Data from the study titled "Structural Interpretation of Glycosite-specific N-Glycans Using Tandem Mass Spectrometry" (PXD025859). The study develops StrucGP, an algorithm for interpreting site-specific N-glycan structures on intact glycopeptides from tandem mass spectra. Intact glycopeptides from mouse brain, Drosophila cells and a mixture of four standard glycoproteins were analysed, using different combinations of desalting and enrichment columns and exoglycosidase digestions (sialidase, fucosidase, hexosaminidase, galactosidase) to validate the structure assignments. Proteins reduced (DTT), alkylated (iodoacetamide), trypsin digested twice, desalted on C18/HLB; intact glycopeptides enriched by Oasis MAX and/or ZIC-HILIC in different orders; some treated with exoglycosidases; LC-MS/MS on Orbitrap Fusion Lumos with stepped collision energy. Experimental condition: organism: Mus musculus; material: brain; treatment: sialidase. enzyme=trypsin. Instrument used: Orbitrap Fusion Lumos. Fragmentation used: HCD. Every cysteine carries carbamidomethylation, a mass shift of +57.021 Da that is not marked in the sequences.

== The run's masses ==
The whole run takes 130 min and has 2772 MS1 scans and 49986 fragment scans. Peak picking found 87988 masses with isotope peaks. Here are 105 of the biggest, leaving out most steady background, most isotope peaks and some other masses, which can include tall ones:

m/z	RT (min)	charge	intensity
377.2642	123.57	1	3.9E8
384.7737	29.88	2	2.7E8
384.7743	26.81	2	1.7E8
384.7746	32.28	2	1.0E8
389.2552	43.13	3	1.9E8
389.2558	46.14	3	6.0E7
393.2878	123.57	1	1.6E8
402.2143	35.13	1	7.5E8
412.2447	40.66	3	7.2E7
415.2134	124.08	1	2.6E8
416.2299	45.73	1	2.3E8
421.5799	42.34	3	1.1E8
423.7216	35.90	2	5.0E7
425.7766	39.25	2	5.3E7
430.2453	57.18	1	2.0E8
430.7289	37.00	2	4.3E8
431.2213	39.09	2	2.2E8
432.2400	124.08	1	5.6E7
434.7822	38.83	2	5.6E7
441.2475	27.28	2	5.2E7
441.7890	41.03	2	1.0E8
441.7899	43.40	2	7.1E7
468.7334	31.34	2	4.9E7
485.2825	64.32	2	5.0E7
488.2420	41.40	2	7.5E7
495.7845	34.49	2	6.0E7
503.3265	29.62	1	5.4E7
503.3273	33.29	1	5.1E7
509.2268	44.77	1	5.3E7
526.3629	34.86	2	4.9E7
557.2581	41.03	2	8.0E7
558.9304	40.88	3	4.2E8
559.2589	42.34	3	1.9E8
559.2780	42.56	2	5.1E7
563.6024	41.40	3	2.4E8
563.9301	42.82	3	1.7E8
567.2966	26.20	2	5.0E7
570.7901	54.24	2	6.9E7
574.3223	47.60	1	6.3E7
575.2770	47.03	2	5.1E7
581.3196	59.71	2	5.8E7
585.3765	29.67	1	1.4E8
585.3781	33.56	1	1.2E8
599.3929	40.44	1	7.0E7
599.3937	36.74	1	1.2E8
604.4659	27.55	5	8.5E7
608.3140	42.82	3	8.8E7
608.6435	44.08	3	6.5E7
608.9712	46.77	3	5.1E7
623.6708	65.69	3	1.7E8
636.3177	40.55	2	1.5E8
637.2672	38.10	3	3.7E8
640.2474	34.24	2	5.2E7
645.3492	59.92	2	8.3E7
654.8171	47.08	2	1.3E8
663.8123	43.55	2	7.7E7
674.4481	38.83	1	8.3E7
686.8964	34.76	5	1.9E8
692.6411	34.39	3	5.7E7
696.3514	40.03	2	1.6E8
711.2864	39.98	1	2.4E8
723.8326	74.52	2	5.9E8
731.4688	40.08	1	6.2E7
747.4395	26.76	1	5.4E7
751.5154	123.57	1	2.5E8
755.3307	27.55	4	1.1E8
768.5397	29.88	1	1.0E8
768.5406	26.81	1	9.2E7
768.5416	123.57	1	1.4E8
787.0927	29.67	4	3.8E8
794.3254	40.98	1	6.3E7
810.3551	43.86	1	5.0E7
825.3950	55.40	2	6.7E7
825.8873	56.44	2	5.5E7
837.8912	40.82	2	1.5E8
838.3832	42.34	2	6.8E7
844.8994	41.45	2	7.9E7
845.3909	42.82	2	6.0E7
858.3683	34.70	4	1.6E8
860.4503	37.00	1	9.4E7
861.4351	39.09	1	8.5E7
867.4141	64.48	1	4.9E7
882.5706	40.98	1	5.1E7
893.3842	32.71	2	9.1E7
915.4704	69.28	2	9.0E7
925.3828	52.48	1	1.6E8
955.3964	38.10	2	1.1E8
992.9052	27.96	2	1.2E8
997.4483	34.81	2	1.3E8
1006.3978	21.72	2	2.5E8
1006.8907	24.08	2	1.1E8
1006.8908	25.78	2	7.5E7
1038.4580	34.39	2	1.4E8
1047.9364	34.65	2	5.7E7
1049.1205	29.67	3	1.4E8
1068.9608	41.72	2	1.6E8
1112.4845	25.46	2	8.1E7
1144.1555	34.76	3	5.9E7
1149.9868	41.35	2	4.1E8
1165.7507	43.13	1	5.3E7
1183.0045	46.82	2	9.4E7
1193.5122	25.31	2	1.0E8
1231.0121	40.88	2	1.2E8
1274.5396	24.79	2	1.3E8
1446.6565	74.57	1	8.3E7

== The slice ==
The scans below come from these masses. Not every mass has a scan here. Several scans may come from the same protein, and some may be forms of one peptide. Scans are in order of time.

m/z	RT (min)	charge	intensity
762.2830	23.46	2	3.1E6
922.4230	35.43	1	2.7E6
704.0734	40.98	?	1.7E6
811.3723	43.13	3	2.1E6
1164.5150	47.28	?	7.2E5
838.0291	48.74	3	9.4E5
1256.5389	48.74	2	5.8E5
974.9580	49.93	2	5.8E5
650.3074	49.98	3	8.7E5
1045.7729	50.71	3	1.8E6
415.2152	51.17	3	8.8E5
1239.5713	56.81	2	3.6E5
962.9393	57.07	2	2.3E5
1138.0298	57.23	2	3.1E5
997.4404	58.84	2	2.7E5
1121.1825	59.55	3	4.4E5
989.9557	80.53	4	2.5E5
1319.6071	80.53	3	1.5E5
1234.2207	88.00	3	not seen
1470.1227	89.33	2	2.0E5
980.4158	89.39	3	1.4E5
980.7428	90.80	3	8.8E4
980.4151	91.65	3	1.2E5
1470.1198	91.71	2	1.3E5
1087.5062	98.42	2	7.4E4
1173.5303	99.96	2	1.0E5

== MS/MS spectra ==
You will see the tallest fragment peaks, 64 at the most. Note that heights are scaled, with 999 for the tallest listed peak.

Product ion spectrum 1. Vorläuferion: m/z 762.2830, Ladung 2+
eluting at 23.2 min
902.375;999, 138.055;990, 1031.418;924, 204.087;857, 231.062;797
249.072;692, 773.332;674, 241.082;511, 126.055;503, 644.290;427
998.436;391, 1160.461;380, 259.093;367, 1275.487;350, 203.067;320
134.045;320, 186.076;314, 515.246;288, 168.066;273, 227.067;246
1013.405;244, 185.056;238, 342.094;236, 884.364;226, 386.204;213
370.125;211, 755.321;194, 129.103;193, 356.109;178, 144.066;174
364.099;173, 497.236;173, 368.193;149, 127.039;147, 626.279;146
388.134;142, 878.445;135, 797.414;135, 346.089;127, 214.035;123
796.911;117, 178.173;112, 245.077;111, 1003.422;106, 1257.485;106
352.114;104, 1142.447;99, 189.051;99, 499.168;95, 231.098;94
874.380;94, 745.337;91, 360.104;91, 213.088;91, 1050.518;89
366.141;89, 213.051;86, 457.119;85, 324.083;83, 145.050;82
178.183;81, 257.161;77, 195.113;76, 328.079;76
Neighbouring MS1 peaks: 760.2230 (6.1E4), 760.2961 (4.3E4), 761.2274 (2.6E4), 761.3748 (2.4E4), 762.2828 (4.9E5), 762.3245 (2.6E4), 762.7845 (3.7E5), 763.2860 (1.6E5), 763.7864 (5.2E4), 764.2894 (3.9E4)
Annotated peaks: y1 = 134.045 | y2 = 249.072 | y3 = 364.099 | b3 = 257.161 | b4 = 386.204 | b5 = 515.246 | b6 = 644.290 | b7 = 773.332 | b8 = 902.375 | b9 = 1031.418 | b10 = 1160.461 | b11 = 1275.487 | y2-H2O = 231.062 | y3-H2O = 346.089 | b4-H2O = 368.193 | b5-H2O = 497.236 | b6-H2O = 626.279 | b7-H2O = 755.321 | b8-H2O = 884.364 | b9-H2O = 1013.405 | b10-H2O = 1142.447 | b11-H2O = 1257.485 | a7 = 745.337 | a8 = 874.380 | a9 = 1003.422 | int(ED-H2O) = 227.067 | int(EE-CO) = 231.098 | int(EE-H2O) = 241.082 | int(ED) = 245.077 | int(EE) = 259.093 | int(EDD-H2O) = 342.094 | int(EDD) = 360.104 | int(EEE-H2O) = 370.125 | int(EEE) = 388.134
Proposed peptides:
* KGAEEEEEEEDDD	99%

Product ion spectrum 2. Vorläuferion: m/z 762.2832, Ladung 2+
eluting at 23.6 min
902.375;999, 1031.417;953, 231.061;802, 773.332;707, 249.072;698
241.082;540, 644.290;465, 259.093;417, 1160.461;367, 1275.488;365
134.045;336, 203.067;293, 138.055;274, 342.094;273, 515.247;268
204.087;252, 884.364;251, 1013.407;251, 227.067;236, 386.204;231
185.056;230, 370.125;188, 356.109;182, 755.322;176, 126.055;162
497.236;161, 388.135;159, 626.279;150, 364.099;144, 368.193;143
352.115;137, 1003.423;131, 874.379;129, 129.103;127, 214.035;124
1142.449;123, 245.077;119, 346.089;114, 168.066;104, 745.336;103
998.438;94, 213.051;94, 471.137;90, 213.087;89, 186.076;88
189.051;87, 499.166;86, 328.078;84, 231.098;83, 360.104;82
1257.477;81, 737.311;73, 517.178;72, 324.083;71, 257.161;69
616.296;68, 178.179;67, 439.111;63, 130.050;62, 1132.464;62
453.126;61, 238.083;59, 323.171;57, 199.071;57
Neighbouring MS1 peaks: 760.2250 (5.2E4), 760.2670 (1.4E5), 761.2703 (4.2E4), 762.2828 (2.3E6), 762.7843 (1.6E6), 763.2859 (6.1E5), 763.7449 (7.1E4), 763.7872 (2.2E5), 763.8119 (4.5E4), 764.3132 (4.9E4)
The same precursor as scan 1 and at about the same time. Recurring here: scan 1's b7, b8, b9, b10, b11, y1, y2 and y3.
Annotated peaks: y1 = 134.045 | y2 = 249.072 | y3 = 364.099 | b3 = 257.161 | b4 = 386.204 | b5 = 515.247 | b6 = 644.290 | b7 = 773.332 | b8 = 902.375 | b9 = 1031.417 | b10 = 1160.461 | b11 = 1275.488 | y2-H2O = 231.061 | y3-H2O = 346.089 | b4-H2O = 368.193 | b5-H2O = 497.236 | b6-H2O = 626.279 | b7-H2O = 755.322 | b8-H2O = 884.364 | b9-H2O = 1013.407 | b10-H2O = 1142.449 | b11-H2O = 1257.477 | a6 = 616.296 | a7 = 745.336 | a8 = 874.379 | a9 = 1003.423 | a10 = 1132.464 | int(ED-H2O) = 227.067 | int(EE-CO) = 231.098 | int(EE-H2O) = 241.082 | int(ED) = 245.077 | int(EE) = 259.093 | int(EDD-H2O) = 342.094 | int(EDD) = 360.104 | int(EEE-H2O) = 370.125 | int(EEE) = 388.135 | int(EEEE) = 517.178
Proposed peptides:
* KGAEEEEEEEDDD	99%

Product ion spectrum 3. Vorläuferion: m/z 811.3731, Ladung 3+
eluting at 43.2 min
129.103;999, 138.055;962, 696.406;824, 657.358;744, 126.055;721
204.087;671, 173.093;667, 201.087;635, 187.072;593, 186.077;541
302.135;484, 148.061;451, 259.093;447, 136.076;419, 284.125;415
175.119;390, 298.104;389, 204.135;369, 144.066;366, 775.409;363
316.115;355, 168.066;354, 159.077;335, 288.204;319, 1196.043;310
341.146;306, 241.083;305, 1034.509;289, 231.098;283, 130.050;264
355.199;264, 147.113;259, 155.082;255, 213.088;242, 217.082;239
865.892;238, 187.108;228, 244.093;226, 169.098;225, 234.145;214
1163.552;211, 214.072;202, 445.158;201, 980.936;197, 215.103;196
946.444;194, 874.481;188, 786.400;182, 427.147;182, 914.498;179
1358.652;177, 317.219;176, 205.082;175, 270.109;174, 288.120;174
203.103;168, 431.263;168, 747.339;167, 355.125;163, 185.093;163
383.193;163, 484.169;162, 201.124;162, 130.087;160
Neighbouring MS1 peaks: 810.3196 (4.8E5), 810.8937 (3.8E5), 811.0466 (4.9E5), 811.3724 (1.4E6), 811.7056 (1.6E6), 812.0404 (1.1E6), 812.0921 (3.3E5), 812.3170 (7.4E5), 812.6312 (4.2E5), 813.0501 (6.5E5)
Annotated peaks: y1 = 147.113 | y2 = 204.135 | y3 = 317.219 | y4 = 431.263 | y6 = 657.358 | y7 = 786.400 | y8 = 914.498 | y12 = 1358.652 | y16++ = 865.892 | y18++ = 980.936 | b2 = 201.087 | b3 = 302.135 | y1-H2O = 129.103 | y1-NH3 = 130.087 | y2-NH3 = 187.108 | b3-H2O = 284.125 | b4-H2O = 341.146 | a2 = 173.093 | int(GEG) = 244.093 | int(ETG-H2O) = 270.109 | int(ETG) = 288.120 | int(EGE-H2O) = 298.104 | int(EGE) = 316.115 | int(KEP) = 355.199 | int(EGEE) = 445.158
Proposed peptides:
* AETGLTEGEGEGEEEKEPENLGK	99%

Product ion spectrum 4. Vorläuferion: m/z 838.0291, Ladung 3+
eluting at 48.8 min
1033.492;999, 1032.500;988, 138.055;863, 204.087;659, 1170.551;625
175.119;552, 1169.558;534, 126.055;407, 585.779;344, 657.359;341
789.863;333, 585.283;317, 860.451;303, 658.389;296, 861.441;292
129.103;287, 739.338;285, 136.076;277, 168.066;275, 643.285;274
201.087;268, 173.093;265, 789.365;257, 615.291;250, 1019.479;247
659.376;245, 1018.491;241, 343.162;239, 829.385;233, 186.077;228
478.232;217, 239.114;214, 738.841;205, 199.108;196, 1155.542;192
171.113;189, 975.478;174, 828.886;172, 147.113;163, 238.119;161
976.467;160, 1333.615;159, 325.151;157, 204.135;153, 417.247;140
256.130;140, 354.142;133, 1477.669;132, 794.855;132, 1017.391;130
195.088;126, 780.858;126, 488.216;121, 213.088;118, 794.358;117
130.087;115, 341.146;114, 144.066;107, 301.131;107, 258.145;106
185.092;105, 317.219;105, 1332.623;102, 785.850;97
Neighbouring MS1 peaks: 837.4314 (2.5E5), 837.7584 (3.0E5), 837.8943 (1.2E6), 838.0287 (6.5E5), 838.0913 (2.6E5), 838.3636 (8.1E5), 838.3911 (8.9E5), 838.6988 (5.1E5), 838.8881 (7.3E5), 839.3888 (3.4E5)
Annotated peaks: y1 = 147.113 | y2 = 204.135 | y3 = 317.219 | y6 = 657.359 | b2 = 201.087 | y1-H2O = 129.103 | y1-NH3 = 130.087 | b4-H2O = 341.146 | a2 = 173.093
Proposed peptides:
* AETGLT[+79.9663]EGEGEGEEEKEPENLGK	30%
* AET[+79.9663]GLTEGEGEGEEEKEPENLGK	25%

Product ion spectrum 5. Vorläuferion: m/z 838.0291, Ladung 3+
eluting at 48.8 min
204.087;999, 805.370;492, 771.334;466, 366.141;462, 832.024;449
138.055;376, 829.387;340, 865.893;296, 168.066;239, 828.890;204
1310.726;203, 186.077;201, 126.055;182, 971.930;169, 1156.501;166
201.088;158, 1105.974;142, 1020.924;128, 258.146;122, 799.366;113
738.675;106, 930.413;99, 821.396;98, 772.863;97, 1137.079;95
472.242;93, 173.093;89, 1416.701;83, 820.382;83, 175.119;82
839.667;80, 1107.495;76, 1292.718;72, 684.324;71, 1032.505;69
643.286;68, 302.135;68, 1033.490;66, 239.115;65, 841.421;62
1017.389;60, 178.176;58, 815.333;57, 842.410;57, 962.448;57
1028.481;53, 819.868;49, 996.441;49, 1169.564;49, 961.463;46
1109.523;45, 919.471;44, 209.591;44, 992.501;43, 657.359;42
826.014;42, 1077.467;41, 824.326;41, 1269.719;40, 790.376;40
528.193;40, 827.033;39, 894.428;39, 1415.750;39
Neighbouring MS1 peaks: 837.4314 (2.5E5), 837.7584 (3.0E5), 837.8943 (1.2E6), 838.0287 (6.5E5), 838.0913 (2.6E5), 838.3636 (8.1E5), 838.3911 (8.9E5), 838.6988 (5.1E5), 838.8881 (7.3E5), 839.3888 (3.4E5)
Relative to scan 3, this peptide measures about 79.97 Da heavier. Recurring here: that scan's b2, b3, y6 and y16++. Moved by the same mass, divided by the ion's charge: scan 3's y18++ to 1020.924.
Annotated peaks: y6 = 657.359 | y14++ = 772.863 | y16++ = 865.893 | y17++ = 930.413 | y18++ = 1020.924 | y19++ = 1077.467 | y20++ = 1105.974 | y21++ = 1156.501 | y21+++ = 771.334 | b2 = 201.088 | b3 = 302.135 | b5 = 472.242 | y18-H3PO4++ = 971.930 | y19-H3PO4++ = 1028.481 | b7-H3PO4 = 684.324 | a2 = 173.093 | precursor-H3PO4+++ = 805.370 | precursor-H2O+++ = 832.024
Proposed peptides:
* AETGLT[+79.9663]EGEGEGEEEKEPENLGK	90%

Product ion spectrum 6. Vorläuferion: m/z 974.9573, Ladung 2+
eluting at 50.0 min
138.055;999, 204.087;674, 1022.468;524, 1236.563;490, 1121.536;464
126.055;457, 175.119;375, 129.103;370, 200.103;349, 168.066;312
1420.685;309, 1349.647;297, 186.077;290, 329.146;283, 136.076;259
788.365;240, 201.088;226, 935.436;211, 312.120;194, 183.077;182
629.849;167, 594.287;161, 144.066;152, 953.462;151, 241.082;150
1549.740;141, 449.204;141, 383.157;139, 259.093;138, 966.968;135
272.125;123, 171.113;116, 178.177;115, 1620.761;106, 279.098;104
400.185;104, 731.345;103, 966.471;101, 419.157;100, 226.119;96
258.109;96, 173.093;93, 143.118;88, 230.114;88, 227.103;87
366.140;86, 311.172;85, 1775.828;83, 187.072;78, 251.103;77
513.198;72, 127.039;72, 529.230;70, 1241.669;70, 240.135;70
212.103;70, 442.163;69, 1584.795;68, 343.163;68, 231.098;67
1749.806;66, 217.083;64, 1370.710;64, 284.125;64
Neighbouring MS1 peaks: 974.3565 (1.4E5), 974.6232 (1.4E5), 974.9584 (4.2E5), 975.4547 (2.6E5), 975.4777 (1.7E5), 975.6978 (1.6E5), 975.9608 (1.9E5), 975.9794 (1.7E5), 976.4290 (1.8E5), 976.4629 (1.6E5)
Annotated peaks: y1 = 175.119 | y6 = 594.287 | y7 = 731.345 | y8 = 788.365 | y9 = 935.436 | y10 = 1022.468 | y11 = 1121.536 | y12 = 1236.563 | y13 = 1349.647 | y14 = 1420.685 | y15 = 1549.740 | y16 = 1620.761 | y17 = 1749.806 | b2 = 200.103 | b3 = 329.146 | b4 = 400.185 | b5 = 529.230 | b2-NH3 = 183.077 | b3-NH3 = 312.120 | b4-NH3 = 383.157 | int(EA-CO) = 173.093 | int(EA) = 201.088 | int(QE-CO) = 230.114 | int(QE) = 258.109 | int(AEA) = 272.125 | int(DVSF) = 449.204
Proposed peptides:
* AQEAEALDVSFGHSSSSAR	99%

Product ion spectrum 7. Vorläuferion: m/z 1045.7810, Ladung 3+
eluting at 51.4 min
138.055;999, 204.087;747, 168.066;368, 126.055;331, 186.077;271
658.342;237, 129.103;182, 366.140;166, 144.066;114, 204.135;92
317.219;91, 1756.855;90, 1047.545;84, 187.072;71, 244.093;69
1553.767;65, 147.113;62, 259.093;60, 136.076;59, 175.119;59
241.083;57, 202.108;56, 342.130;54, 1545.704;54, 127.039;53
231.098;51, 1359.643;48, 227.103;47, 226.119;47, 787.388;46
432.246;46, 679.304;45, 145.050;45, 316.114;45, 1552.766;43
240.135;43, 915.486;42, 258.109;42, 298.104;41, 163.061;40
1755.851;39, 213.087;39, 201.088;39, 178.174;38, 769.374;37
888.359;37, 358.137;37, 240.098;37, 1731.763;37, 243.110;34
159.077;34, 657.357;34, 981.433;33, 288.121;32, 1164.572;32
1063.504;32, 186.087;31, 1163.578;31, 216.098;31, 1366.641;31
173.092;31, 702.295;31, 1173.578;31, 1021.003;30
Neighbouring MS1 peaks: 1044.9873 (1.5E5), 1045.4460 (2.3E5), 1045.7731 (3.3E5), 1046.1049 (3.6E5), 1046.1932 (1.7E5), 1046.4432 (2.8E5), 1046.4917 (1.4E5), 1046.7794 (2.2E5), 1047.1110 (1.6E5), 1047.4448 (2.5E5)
Relative to scan 3, this peptide measures about 703.22 Da heavier. Recurring here: scan 3's y1, y2 and y3.
Annotated peaks: y1 = 147.113 | y2 = 204.135 | y3 = 317.219 | y4 = 432.246 | y6 = 658.342 | y7 = 787.388 | y8 = 915.486 | y10 = 1173.578 | y12 = 1359.643 | y14 = 1545.704 | y16 = 1731.763 | y18++ = 981.433 | b3 = 243.110 | b4 = 358.137 | y1-H2O = 129.103 | y7-H2O = 769.374
Proposed peptides:
* GGQDDDDAETGLTEGEGEGEEEKEPEN[+0.9840]LGK	90%

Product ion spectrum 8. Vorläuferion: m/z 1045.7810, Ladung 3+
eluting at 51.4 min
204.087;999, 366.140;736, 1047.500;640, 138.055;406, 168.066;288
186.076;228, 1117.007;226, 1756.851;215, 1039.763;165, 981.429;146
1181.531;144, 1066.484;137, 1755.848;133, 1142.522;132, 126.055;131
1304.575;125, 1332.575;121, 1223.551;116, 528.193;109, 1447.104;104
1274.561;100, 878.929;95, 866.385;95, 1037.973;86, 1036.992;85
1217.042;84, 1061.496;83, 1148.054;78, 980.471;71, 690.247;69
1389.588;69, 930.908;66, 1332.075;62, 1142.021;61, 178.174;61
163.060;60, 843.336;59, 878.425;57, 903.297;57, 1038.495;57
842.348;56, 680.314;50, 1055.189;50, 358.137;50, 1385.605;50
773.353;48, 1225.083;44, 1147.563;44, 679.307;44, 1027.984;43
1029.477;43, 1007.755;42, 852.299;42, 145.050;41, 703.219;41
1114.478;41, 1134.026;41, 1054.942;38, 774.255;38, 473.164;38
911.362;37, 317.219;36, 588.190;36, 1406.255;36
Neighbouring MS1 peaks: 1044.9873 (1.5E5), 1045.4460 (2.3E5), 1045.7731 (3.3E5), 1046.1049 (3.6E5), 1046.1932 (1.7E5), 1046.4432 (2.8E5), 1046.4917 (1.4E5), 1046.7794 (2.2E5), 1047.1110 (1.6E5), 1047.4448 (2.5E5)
The same precursor as scan 7 and at about the same time. Shared peaks include that scan's b4, y3 and y18++.
Annotated peaks: y3 = 317.219 | y12++ = 680.314 | y14++ = 773.353 | y16++ = 866.385 | y17++ = 930.908 | y18++ = 981.429 | y19++ = 1037.973 | y20++ = 1066.484 | y21++ = 1117.007 | y22++ = 1181.531 | y23++ = 1217.042 | y24++ = 1274.561 | y25++ = 1332.075 | y26++ = 1389.588 | y27++ = 1447.104 | y28+++ = 1007.755 | b4 = 358.137 | b5 = 473.164 | b6 = 588.190 | b7 = 703.219 | b8 = 774.255 | b9 = 903.297 | precursor-H2O+++ = 1039.763 | y25++ 13C = 1332.575
Proposed peptides:
* GGQDDDDAETGLTEGEGEGEEEKEPEN[+0.9840]LGK	75%

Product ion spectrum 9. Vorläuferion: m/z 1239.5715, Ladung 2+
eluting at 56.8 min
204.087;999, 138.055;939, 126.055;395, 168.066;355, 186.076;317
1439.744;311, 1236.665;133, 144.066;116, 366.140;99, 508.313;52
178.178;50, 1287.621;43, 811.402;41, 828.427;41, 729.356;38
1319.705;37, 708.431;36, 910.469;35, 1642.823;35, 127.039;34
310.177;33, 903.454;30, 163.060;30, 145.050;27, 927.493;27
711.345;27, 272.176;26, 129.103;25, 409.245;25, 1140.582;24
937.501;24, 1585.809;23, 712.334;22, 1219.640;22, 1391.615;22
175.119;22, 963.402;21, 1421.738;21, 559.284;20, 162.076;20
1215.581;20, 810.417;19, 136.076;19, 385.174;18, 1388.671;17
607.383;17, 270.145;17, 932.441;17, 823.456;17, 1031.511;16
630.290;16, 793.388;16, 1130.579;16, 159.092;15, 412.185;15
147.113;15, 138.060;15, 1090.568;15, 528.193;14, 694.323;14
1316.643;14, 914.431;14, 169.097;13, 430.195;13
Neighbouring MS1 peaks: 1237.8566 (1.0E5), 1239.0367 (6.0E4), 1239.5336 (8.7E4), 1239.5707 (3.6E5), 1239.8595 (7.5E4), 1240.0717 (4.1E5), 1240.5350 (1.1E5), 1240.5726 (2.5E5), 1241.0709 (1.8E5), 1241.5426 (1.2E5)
Annotated peaks: y1 = 147.113 | y2 = 310.177 | y3 = 409.245 | y4 = 508.313 | y5 = 607.383 | y6 = 708.431 | y7 = 823.456 | y8 = 937.501 | b5 = 630.290 | b6 = 729.356 | b7 = 828.427 | b8 = 927.493 | b9 = 1090.568 | y1-H2O = 129.103 | b6-H2O = 711.345 | b6-NH3 = 712.334 | b7-H2O = 810.417 | b7-NH3 = 811.402 | b8-NH3 = 910.469 | a2 = 272.176 | ox HexNAc fragment = 138.055 | ox HexNAc fragment = 144.066 | ox HexNAc-2H2O = 168.066 | ox HexNAc-H2O = 186.076 | ox HexNAc = 204.087 | ox HexHexNAc = 366.140 | ox Hex2HexNAc = 528.193 | Y0 = 1236.665 | Y1 = 1439.744 | Y1+Fuc = 1585.809 | Y2 = 1642.823 | int(NDTV) = 430.195 | imm(Y) = 136.076 | imm(W) = 159.092
Proposed peptides:
* WINDTVVVYK, glycosylated (about 1241 Da of glycan, composition uncertain)	90%

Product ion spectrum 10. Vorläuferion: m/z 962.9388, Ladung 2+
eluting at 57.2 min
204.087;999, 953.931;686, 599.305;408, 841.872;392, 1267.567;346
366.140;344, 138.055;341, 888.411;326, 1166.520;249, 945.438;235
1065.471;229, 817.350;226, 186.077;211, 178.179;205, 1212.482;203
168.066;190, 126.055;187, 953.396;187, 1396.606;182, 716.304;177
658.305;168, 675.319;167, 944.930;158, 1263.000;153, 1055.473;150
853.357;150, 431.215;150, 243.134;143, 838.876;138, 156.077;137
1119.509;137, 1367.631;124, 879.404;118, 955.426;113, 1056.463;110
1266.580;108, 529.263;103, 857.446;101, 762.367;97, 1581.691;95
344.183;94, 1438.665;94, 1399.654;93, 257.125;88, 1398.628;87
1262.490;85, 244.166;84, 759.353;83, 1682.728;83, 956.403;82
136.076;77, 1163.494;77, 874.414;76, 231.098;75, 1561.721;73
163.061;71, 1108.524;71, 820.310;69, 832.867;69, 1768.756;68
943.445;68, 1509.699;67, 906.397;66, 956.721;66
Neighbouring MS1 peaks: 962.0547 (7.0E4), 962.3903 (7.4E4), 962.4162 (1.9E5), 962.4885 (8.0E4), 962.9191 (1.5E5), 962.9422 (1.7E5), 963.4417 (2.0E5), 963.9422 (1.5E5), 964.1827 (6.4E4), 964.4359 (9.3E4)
Annotated peaks: y2 = 244.166 | y7 = 762.367 | y10 = 1065.471 | b2 = 231.098 | b10 = 1163.494 | y6-NH3 = 658.305 | y15-H2O++ = 838.876 | precursor-H2O++ = 953.931
Proposed peptides:
* TEKEEDKSDTSSSQ[+0.9840]QPK	20%
* TEKEEDKSDTSSSQQ[+0.9840]PK	5%

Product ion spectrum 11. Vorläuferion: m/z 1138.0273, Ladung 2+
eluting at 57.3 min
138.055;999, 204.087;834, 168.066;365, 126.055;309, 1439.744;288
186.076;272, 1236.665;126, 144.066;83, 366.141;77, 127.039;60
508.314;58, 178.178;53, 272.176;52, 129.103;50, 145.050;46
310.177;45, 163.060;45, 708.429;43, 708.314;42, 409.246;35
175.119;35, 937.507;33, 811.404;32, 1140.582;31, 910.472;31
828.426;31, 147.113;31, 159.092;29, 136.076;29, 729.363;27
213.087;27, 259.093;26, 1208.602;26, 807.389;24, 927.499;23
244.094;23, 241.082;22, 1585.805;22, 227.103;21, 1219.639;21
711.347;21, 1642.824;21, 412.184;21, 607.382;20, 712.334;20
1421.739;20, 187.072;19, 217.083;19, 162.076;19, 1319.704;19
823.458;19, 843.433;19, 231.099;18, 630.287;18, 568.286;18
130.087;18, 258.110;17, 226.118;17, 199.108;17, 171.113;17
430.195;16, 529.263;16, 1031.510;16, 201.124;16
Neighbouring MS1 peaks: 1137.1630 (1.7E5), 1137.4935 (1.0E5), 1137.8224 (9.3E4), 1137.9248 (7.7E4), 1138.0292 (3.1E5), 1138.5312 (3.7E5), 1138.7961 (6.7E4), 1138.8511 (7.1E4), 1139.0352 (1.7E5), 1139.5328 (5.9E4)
Annotated peaks: y1 = 147.113 | y2 = 310.177 | y3 = 409.246 | y4 = 508.314 | y5 = 607.382 | y6 = 708.429 | y7 = 823.458 | y8 = 937.507 | b5 = 630.287 | b6 = 729.363 | b7 = 828.426 | b8 = 927.499 | y1-H2O = 129.103 | y1-NH3 = 130.087 | b6-H2O = 711.347 | b6-NH3 = 712.334 | b7-NH3 = 811.404 | b8-NH3 = 910.472 | a2 = 272.176 | ox HexNAc fragment = 138.055 | ox HexNAc fragment = 144.066 | ox HexNAc-2H2O = 168.066 | ox HexNAc-H2O = 186.076 | ox HexNAc = 204.087 | ox HexHexNAc = 366.141 | Y0 = 1236.665 | Y1 = 1439.744 | Y1+Fuc = 1585.805 | Y2 = 1642.824 | int(TV) = 201.124 | int(DT) = 217.083 | int(NDTV) = 430.195 | imm(Y) = 136.076 | imm(W) = 159.092
Proposed peptides:
* WIN[+1038.3751]DTVVVYK	90%

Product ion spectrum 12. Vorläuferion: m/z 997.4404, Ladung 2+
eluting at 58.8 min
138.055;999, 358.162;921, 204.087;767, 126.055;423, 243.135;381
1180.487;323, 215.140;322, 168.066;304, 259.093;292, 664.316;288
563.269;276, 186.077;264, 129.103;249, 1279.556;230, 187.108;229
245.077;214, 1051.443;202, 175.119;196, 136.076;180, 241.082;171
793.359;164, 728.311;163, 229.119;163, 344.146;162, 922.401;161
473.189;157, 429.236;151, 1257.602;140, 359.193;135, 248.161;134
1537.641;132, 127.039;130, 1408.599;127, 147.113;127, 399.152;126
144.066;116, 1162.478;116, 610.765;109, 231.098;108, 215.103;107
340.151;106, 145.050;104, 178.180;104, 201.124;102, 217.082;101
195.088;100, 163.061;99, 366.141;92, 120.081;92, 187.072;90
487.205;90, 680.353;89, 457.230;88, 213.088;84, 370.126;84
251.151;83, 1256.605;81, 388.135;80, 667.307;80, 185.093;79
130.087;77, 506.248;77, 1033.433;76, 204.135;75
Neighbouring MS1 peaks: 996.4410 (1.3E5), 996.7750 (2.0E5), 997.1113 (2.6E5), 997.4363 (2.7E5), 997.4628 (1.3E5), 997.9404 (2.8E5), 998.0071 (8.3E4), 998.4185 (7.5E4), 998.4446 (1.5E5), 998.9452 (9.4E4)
Annotated peaks: y1 = 147.113 | y2 = 248.161 | y4 = 506.248 | y5 = 563.269 | y6 = 664.316 | y7 = 793.359 | y8 = 922.401 | y9 = 1051.443 | y10 = 1180.487 | y11 = 1279.556 | y12 = 1408.599 | y13 = 1537.641 | b2 = 243.135 | b3 = 358.162 | b4 = 457.230 | y1-H2O = 129.103 | y1-NH3 = 130.087 | y3-H2O = 359.193 | y9-H2O = 1033.433 | y10-H2O = 1162.478 | b3-H2O = 340.151 | a2 = 215.140 | a4 = 429.236 | int(EDV) = 344.146 | int(EEE-H2O) = 370.126 | int(EEE) = 388.135 | int(EDVE) = 473.189 | int(EEVE) = 487.205
Proposed peptides:
* LEDVEEVEEEETGEETK	99%

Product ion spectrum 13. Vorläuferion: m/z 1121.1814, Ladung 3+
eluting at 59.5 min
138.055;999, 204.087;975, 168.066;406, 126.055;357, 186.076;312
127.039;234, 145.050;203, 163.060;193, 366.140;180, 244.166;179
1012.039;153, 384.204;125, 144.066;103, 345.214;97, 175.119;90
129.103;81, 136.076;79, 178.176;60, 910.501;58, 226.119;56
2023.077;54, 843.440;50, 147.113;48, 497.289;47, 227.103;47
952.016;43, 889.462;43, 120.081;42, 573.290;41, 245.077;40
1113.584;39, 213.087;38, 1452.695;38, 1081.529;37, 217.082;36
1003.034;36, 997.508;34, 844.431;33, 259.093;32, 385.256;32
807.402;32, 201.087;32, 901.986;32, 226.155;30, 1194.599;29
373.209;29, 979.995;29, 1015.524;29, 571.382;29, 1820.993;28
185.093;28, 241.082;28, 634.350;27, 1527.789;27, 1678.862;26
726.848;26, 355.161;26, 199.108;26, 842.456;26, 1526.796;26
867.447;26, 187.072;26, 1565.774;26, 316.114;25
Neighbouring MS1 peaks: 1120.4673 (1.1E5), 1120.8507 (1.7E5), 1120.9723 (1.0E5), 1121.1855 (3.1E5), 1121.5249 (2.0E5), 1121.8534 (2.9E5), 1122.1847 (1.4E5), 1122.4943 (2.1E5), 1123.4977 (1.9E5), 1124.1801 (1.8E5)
Annotated peaks: y1 = 147.113 | y2 = 244.166 | y3 = 345.214 | y5 = 571.382 | b3 = 384.204 | b4 = 497.289 | b5 = 634.350 | y1-H2O = 129.103 | y2-H2O = 226.155 | ox HexNAc fragment = 138.055 | ox HexNAc fragment = 144.066 | ox HexNAc-2H2O = 168.066 | ox HexNAc-H2O = 186.076 | ox HexNAc = 204.087 | ox HexHexNAc = 366.140 | Y0++ = 910.501 | Y1++ = 1012.039 | Y2++ = 1113.584 | Y3++ = 1194.599 | Y1 = 2023.077 | int(TP) = 199.108 | int(ES) = 217.082 | imm(F) = 120.081
Proposed peptides:
* VFHIHN[+1540.5285]ESWVLLTPK via the M+1 peak	90%

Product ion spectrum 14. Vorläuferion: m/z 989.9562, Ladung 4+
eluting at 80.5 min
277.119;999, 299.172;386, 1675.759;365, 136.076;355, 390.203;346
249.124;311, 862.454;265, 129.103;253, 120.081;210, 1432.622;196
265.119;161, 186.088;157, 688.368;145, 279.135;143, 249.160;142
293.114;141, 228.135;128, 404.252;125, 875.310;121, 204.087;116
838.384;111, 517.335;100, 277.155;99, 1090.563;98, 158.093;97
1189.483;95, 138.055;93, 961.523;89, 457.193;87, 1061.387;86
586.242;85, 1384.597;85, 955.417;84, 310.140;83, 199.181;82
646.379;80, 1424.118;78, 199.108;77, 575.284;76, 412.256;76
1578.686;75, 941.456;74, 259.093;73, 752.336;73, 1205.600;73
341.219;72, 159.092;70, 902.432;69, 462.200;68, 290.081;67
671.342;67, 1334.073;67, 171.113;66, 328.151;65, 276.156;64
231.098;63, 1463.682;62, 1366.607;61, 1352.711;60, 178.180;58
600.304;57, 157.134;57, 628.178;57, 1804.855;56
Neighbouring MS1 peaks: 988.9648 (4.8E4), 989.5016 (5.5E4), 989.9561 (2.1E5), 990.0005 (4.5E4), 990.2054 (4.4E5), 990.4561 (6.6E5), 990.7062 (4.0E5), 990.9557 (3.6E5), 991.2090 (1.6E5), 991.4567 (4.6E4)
Annotated peaks: y2 = 276.156 | y3 = 404.252 | y4 = 517.335 | y5 = 646.379 | y7 = 862.454 | y8 = 961.523 | y9 = 1090.563 | y10 = 1205.600 | y12 = 1463.682 | y14 = 1675.759 | y14++ = 838.384 | y15++ = 902.432 | y23++ = 1432.622 | y23+++ = 955.417 | b2 = 277.119 | b3 = 390.203 | b6 = 688.368 | y1-H2O = 129.103 | y23-NH3++ = 1424.118 | b5-NH3 = 600.304 | b6-NH3 = 671.342 | a2 = 249.124 | int(NA-CO) = 158.093 | int(PT-CO) = 171.113 | int(NA) = 186.088 | int(PT) = 199.108 | int(IN) = 228.135 | int(TE) = 231.098 | int(IY-CO) = 249.160 | int(EE) = 259.093 | int(YE-CO) = 265.119 | int(IY) = 277.155 | int(EC) = 290.081 | int(YE) = 293.114 | int(INA) = 299.172 | int(EPT-H2O) = 310.140 | int(EPT) = 328.151 | int(IIN) = 341.219 | int(IINA) = 412.256 | int(EPTE) = 457.193 | imm(F) = 120.081 | imm(Y) = 136.076 | imm(W) = 159.092
Proposed peptides:
* FEIINAIYEPTEEECEWKPDEEDEVSEELKEK	99%

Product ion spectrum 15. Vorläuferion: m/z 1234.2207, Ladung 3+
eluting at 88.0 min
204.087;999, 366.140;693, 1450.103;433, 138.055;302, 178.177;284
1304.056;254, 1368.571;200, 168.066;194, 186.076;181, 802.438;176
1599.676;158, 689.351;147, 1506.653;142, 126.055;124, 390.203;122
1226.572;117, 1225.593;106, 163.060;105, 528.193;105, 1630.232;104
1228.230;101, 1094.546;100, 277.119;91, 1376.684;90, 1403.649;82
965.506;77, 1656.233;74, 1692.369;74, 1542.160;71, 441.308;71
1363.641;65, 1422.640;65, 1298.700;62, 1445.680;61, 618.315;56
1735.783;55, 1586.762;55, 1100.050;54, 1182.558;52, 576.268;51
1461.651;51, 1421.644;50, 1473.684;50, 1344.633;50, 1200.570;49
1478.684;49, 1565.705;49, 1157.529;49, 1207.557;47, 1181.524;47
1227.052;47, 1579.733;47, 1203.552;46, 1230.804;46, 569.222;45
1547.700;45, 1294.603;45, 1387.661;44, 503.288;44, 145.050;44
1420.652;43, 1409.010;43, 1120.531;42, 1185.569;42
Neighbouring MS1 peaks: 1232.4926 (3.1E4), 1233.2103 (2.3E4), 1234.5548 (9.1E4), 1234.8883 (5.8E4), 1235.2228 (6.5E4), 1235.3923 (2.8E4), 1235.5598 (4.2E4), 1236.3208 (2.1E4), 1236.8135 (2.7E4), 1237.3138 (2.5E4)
Annotated peaks: y21++ = 1304.056 | y22++ = 1368.571 | y23++ = 1450.103 | y24++ = 1506.653 | y25++ = 1542.160 | y26++ = 1599.676 | y27++ = 1656.233 | b2 = 277.119 | b3 = 390.203 | b4 = 503.288 | b5 = 618.315 | b6 = 689.351 | b7 = 802.438 | b8 = 965.506 | b9 = 1094.546 | b19-H2O++ = 1181.524 | precursor-H2O+++ = 1228.230
Proposed peptides:
* FEIIN[+0.9840]AIYEPTEEECEWKPDEEDEVSEELK	90%

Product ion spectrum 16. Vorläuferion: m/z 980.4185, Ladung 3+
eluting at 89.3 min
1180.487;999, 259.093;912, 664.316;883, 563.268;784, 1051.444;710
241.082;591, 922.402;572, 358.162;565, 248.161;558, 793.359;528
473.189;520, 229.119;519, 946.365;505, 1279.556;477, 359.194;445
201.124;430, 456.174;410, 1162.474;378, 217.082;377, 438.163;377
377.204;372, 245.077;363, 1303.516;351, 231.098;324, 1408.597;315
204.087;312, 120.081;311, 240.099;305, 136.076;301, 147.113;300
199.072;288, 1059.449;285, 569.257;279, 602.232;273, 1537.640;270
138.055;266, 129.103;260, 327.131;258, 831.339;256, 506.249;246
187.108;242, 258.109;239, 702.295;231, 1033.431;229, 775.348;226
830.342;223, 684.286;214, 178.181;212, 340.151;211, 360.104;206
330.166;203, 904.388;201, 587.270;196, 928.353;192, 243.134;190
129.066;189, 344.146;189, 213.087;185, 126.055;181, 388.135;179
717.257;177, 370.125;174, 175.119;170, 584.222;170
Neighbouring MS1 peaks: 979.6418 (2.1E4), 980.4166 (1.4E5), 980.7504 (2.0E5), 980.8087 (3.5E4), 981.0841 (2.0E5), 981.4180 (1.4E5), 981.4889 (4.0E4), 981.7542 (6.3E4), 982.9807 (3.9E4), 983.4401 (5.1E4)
Relative to scan 12, this peptide measures about 945.37 Da heavier. The peaks in common include scan 12's y6, y7, y8, y9, y10, y11, y12 and y13. Moved by the same mass: that scan's b3 to 1303.516 (b11 here).
Annotated peaks: y1 = 147.113 | y2 = 248.161 | y3 = 377.204 | y4 = 506.249 | y5 = 563.268 | y6 = 664.316 | y7 = 793.359 | y8 = 922.402 | y9 = 1051.444 | y10 = 1180.487 | y11 = 1279.556 | y12 = 1408.597 | y13 = 1537.640 | b2 = 258.109 | b5 = 587.270 | b6 = 702.295 | b7 = 831.339 | b8 = 946.365 | b9 = 1059.449 | b11 = 1303.516 | y1-H2O = 129.103 | y3-H2O = 359.194 | y7-H2O = 775.348 | y8-H2O = 904.388 | y9-H2O = 1033.431 | y10-H2O = 1162.474 | b2-H2O = 240.099 | b2-NH3 = 241.082 | b3-H2O = 327.131 | b4-H2O = 456.174 | b5-H2O = 569.257 | b6-H2O = 684.286 | b8-H2O = 928.353 | int(SE-H2O) = 199.072 | int(LD-CO) = 201.124 | int(ET-H2O) = 213.087 | int(SE) = 217.082 | int(LD) = 229.119 | int(ET) = 231.098 | int(EL) = 243.134 | int(DQ[+0.9840]) = 245.077 | int(EE) = 259.093 | int(SEL) = 330.166 | int(ELD-H2O) = 340.151 | int(EDV) = 344.146 | int(ELD) = 358.162 | int(DQ[+0.9840]D) = 360.104 | int(EEE-H2O) = 370.125 | int(EEE) = 388.135 | int(LDQ[+0.9840]D) = 473.189
Proposed peptides:
* EQSELDQ[+0.9840]DLEDVEEVEEEETGEETK	98%

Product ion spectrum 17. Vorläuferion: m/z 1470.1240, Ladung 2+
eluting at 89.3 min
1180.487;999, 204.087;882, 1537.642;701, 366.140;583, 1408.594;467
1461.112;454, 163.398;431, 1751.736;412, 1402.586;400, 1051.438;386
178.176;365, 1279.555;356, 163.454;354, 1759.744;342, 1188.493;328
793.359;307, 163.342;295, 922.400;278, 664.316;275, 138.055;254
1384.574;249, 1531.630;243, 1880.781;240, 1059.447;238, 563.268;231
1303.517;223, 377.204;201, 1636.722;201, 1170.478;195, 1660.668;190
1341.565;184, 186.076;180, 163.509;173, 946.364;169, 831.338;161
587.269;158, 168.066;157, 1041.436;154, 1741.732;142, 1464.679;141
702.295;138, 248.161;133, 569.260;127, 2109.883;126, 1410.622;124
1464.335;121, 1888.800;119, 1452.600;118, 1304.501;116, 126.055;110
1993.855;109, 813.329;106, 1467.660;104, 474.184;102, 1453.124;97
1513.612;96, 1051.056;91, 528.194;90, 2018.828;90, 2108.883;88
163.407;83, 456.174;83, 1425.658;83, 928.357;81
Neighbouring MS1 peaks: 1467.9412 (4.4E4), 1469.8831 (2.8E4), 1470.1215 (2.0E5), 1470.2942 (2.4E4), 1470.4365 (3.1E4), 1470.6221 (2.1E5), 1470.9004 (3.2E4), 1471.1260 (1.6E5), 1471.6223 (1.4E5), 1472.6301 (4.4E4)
The same neutral mass as scan 16, at another charge and at about the same time. Recurring here: scan 16's y6, y7, y8, y9, y10, y11, y12 and y13.
Annotated peaks: y2 = 248.161 | y3 = 377.204 | y5 = 563.268 | y6 = 664.316 | y7 = 793.359 | y8 = 922.400 | y9 = 1051.438 | y10 = 1180.487 | y11 = 1279.555 | y12 = 1408.594 | y13 = 1537.642 | y14 = 1636.722 | y15 = 1751.736 | y16 = 1880.781 | y17 = 1993.855 | y18 = 2108.883 | y23++ = 1341.565 | b4 = 474.184 | b5 = 587.269 | b6 = 702.295 | b7 = 831.338 | b8 = 946.364 | b9 = 1059.447 | b10 = 1188.493 | b11 = 1303.517 | b12 = 1402.586 | b13 = 1531.630 | b14 = 1660.668 | b15 = 1759.744 | b16 = 1888.800 | b4-H2O = 456.174 | b5-H2O = 569.260 | b7-H2O = 813.329 | b8-H2O = 928.357 | b9-H2O = 1041.436 | b10-H2O = 1170.478 | b12-H2O = 1384.574 | b13-H2O = 1513.612 | b15-H2O = 1741.732 | precursor-H2O++ = 1461.112 | y18 13C = 2109.883
Proposed peptides:
* EQSELDQ[+0.9840]DLEDVEEVEEEETGEETK	99%

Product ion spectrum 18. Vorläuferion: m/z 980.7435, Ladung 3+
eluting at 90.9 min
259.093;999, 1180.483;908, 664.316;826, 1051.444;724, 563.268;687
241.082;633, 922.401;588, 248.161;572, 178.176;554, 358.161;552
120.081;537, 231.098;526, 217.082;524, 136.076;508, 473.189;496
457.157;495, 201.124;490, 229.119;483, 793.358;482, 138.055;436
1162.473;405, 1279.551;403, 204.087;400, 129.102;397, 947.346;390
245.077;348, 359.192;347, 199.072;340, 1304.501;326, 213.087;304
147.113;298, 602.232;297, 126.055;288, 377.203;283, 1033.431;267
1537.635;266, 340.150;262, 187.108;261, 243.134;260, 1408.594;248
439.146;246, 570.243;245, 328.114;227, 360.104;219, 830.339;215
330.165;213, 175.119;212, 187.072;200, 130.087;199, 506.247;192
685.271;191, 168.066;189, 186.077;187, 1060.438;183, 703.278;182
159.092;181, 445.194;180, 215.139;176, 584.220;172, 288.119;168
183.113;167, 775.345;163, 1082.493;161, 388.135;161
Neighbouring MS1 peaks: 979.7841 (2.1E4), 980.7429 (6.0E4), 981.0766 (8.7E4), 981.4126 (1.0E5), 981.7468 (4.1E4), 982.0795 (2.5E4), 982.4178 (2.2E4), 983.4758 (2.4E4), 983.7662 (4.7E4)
Compared with scan 16, the neutral mass is about 0.97 Da heavier. Shared peaks include that scan's y6, y7, y8, y9, y10, y11, y12 and y13. Shifted by that mass: scan 16's b6 to 703.278, b8 to 947.346, b9 to 1060.438, b11 to 1304.501.
Annotated peaks: y1 = 147.113 | y2 = 248.161 | y3 = 377.203 | y4 = 506.247 | y5 = 563.268 | y6 = 664.316 | y7 = 793.358 | y8 = 922.401 | y9 = 1051.444 | y10 = 1180.483 | y11 = 1279.551 | y12 = 1408.594 | y13 = 1537.635 | b2 = 259.093 | b6 = 703.278 | b8 = 947.346 | b9 = 1060.438 | b11 = 1304.501 | y1-H2O = 129.102 | y1-NH3 = 130.087 | y3-H2O = 359.192 | y7-H2O = 775.345 | y9-H2O = 1033.431 | y10-H2O = 1162.473 | b2-H2O = 241.082 | b3-H2O = 328.114 | b4-H2O = 457.157 | b5-H2O = 570.243 | b6-H2O = 685.271 | a2 = 231.098 | int(GE) = 187.072 | int(Q[+0.9840]S-H2O) = 199.072 | int(LD-CO) = 201.124 | int(EL-CO) = 215.139 | int(Q[+0.9840]S) = 217.082 | int(LD) = 229.119 | int(EL) = 243.134 | int(DQ[+0.9840]) = 245.077 | int(ETG) = 288.119 | int(SEL) = 330.165 | int(ELD-H2O) = 340.150 | int(ELD) = 358.161 | int(DQ[+0.9840]D) = 360.104 | int(EEE) = 388.135 | int(SELD) = 445.194 | int(LDQ[+0.9840]D) = 473.189
Proposed peptides:
* EQ[+0.9840]SELDQ[+0.9840]DLEDVEEVEEEETGEETK	95%

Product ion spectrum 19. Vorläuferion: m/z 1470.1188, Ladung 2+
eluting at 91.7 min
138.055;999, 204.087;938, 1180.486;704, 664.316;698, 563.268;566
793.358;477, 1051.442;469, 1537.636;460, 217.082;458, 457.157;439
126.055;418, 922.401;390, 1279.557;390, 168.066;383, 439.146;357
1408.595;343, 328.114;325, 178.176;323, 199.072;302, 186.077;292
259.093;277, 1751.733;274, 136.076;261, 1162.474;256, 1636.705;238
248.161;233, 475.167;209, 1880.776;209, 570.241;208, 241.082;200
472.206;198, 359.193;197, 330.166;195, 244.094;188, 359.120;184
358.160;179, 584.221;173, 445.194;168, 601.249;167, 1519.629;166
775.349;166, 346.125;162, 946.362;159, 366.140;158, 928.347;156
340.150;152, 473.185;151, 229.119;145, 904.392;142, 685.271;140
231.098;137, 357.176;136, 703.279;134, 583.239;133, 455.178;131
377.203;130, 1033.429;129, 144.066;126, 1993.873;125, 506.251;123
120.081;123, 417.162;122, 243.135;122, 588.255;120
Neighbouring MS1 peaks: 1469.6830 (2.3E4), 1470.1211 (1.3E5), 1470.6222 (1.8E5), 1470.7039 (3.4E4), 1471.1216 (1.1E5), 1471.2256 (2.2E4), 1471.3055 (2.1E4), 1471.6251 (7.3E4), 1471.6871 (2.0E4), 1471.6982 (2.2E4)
The same precursor as scan 17, but 2 min later. A modification may sit on another residue here, which would move the fragments between the two sites. The peaks in common include that scan's y10, y11, y12, y13, y14, y15, y16 and y17.
Annotated peaks: y2 = 248.161 | y3 = 377.203 | y4 = 506.251 | y5 = 563.268 | y6 = 664.316 | y7 = 793.358 | y8 = 922.401 | y9 = 1051.442 | y10 = 1180.486 | y11 = 1279.557 | y12 = 1408.595 | y13 = 1537.636 | y14 = 1636.705 | y15 = 1751.733 | y16 = 1880.776 | y17 = 1993.873 | b2 = 259.093 | b3 = 346.125 | b4 = 475.167 | b5 = 588.255 | b6 = 703.279 | b8 = 946.362 | y3-H2O = 359.193 | y7-H2O = 775.349 | y8-H2O = 904.392 | y9-H2O = 1033.429 | y10-H2O = 1162.474 | y13-H2O = 1519.629 | b2-H2O = 241.082 | b3-H2O = 328.114 | b4-H2O = 457.157 | b5-H2O = 570.241 | b6-H2O = 685.271 | b8-H2O = 928.347 | a2 = 231.098 | int(Q[+0.9840]S-H2O) = 199.072 | int(Q[+0.9840]S) = 217.082 | int(LD) = 229.119 | int(EL) = 243.135 | int(DQ) = 244.094 | int(SEL) = 330.166 | int(ELD-H2O) = 340.150 | int(LDQ) = 357.176 | int(ELD) = 358.160 | int(DQD) = 359.120 | int(EETG) = 417.162 | int(SELD) = 445.194 | int(LDQD) = 472.206 | int(DLED) = 473.185
Proposed peptides:
* EQ[+0.9840]SELDQDLEDVEEVEEEETGEETK	95%

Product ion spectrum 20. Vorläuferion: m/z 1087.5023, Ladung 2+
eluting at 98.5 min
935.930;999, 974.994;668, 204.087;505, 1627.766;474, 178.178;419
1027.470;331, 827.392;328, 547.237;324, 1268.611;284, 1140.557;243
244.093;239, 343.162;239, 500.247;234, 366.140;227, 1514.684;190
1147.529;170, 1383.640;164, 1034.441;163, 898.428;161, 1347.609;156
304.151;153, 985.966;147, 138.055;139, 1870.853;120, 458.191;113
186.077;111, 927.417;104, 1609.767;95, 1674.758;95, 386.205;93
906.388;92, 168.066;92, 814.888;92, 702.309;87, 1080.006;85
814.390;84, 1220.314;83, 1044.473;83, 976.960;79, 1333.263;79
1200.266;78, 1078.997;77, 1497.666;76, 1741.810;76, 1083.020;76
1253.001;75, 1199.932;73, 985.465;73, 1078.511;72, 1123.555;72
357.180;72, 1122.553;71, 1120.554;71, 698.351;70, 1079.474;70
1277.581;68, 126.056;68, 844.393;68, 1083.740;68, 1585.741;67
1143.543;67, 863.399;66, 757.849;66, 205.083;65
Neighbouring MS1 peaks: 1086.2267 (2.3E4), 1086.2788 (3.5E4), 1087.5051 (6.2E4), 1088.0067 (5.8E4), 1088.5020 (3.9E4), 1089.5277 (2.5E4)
Annotated peaks: y2 = 205.083 | y3 = 304.151 | y5 = 547.237 | y8 = 906.388 | y9 = 1034.441 | y10 = 1147.529 | y12 = 1347.609 | y15 = 1674.758 | b4 = 386.205 | b5 = 500.247 | b7 = 698.351 | b8 = 827.392 | b9 = 898.428 | b10 = 1027.470 | b11 = 1140.557 | b12 = 1268.611 | b13 = 1383.640 | b14 = 1514.684 | b15 = 1627.766 | b16 = 1741.810 | b17 = 1870.853 | b11-H2O = 1122.553 | b14-NH3 = 1497.666 | b15-H2O = 1609.767 | precursor-NH3++ = 1078.997 | int(QD) = 244.093 | int(NEV) = 343.162 | int(LQD) = 357.180 | int(NEVD) = 458.191 | b11-H2O 13C = 1123.555
Proposed peptides:
* SLGQNPTEAELQDMINEVDA	99%

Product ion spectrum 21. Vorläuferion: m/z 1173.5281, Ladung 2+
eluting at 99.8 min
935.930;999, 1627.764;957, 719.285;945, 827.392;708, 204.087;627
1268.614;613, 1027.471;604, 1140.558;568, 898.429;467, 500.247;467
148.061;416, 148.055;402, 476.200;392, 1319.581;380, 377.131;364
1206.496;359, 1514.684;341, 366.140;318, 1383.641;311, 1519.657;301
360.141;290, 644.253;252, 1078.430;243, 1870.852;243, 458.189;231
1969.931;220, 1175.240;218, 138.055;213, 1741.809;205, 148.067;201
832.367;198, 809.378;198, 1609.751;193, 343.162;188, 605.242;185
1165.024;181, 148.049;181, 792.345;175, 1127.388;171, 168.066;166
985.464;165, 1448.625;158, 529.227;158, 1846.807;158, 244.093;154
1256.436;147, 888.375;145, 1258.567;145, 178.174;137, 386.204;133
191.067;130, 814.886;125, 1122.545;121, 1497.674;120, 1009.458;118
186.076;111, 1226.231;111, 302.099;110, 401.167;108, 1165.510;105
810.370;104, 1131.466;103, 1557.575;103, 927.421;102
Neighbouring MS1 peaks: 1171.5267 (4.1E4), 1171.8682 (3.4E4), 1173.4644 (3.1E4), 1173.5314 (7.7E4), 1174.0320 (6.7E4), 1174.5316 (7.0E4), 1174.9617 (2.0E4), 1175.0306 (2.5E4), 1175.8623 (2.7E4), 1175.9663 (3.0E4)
Compared with scan 20, this peptide measures about 172.05 Da heavier. Shared peaks include scan 20's b10, b11, b12, b13, b14, b15, b16 and b17. Moved by the same mass: that scan's y2 to 377.131 (y4 here), y3 to 476.200 (y5 here), y5 to 719.285 (y7 here), y8 to 1078.430 (y10 here), y9 to 1206.496 (y11 here).
Annotated peaks: y2 = 191.067 | y4 = 377.131 | y5 = 476.200 | y6 = 605.242 | y7 = 719.285 | y8 = 832.367 | y10 = 1078.430 | y11 = 1206.496 | y12 = 1319.581 | y13 = 1448.625 | y14 = 1519.657 | y17 = 1846.807 | b4 = 386.204 | b5 = 500.247 | b8 = 827.392 | b9 = 898.429 | b10 = 1027.471 | b11 = 1140.558 | b12 = 1268.614 | b13 = 1383.641 | b14 = 1514.684 | b15 = 1627.764 | b16 = 1741.809 | b17 = 1870.852 | b18 = 1969.931 | y3-H2O = 244.093 | y5-H2O = 458.189 | b8-H2O = 809.378 | b8-NH3 = 810.370 | b10-H2O = 1009.458 | b11-H2O = 1122.545 | b15-H2O = 1609.751 | int(DAD) = 302.099 | int(NEV) = 343.162 | int(VDAD) = 401.167
Proposed peptides:
* SLGQNPTEAELQDMINEVDADG	99%

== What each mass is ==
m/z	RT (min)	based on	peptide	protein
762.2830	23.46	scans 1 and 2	KGAEEEEEEEDDD	Dmtn
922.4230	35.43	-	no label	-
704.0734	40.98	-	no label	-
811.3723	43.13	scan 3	AETGLTEGEGEGEEEKEPENLGK	Syt2
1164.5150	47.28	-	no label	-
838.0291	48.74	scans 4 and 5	AETGLT[+79.9663]EGEGEGEEEKEPENLGK	Syt2
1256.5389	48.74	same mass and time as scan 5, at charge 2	AETGLT[+79.9663]EGEGEGEEEKEPENLGK	Syt2
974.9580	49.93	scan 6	AQEAEALDVSFGHSSSSAR	Pclo
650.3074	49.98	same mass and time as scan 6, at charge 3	AQEAEALDVSFGHSSSSAR	Pclo
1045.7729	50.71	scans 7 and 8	GGQDDDDAETGLTEGEGEGEEEKEPEN[+0.9840]LGK	Syt2
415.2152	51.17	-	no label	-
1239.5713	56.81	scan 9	WINDTVVVYK, glycosylated (about 1241 Da of glycan, composition uncertain)	Dpp10
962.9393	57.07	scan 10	TEKEEDKSDTSSSQ[+0.9840]QPK (only a guess)	Pclo, if the peptide is right
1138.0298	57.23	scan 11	WIN[+1038.3751]DTVVVYK	Dpp10
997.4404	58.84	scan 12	LEDVEEVEEEETGEETK	Nap1l1
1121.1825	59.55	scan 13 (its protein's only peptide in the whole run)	VFHIHN[+1540.5285]ESWVLLTPK via the M+1 peak	Atrn (rests on one peptide)
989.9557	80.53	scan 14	FEIINAIYEPTEEECEWKPDEEDEVSEELKEK	Nap1l1
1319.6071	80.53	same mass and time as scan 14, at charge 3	FEIINAIYEPTEEECEWKPDEEDEVSEELKEK	Nap1l1
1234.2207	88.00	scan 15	FEIIN[+0.9840]AIYEPTEEECEWKPDEEDEVSEELK	Nap1l1
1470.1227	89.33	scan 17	EQSELDQ[+0.9840]DLEDVEEVEEEETGEETK	Nap1l1
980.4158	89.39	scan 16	EQSELDQ[+0.9840]DLEDVEEVEEEETGEETK	Nap1l1
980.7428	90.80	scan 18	EQ[+0.9840]SELDQ[+0.9840]DLEDVEEVEEEETGEETK	Nap1l1
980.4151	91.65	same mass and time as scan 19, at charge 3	EQ[+0.9840]SELDQDLEDVEEVEEEETGEETK	Nap1l1
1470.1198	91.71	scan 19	EQ[+0.9840]SELDQDLEDVEEVEEEETGEETK	Nap1l1
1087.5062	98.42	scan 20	SLGQNPTEAELQDMINEVDA	Calm1 (or a close relative)
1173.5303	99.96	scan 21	SLGQNPTEAELQDMINEVDADG	Calm1 (or a close relative)

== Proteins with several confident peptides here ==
- Scans 3, 5 and 7: 2 peptides of Synaptotagmin-2 (Syt2, P46097). These scans cover residues 116-145 of its 422 residues. Scans 4 and 8 may belong here too.
- Scans 12, 14, 15, 16, 17, 18 and 19: 4 peptides of Nucleosome assembly protein 1-like 1 (Nap1l1, P28656). These scans cover residues 8-32 and 118-149 of its 391 residues.
- Scans 20 and 21: 2 peptides of Calmodulin-1 (Calm1, P0DP26). These scans cover residues 39-60 of its 149 residues. Each could also come from a close relative.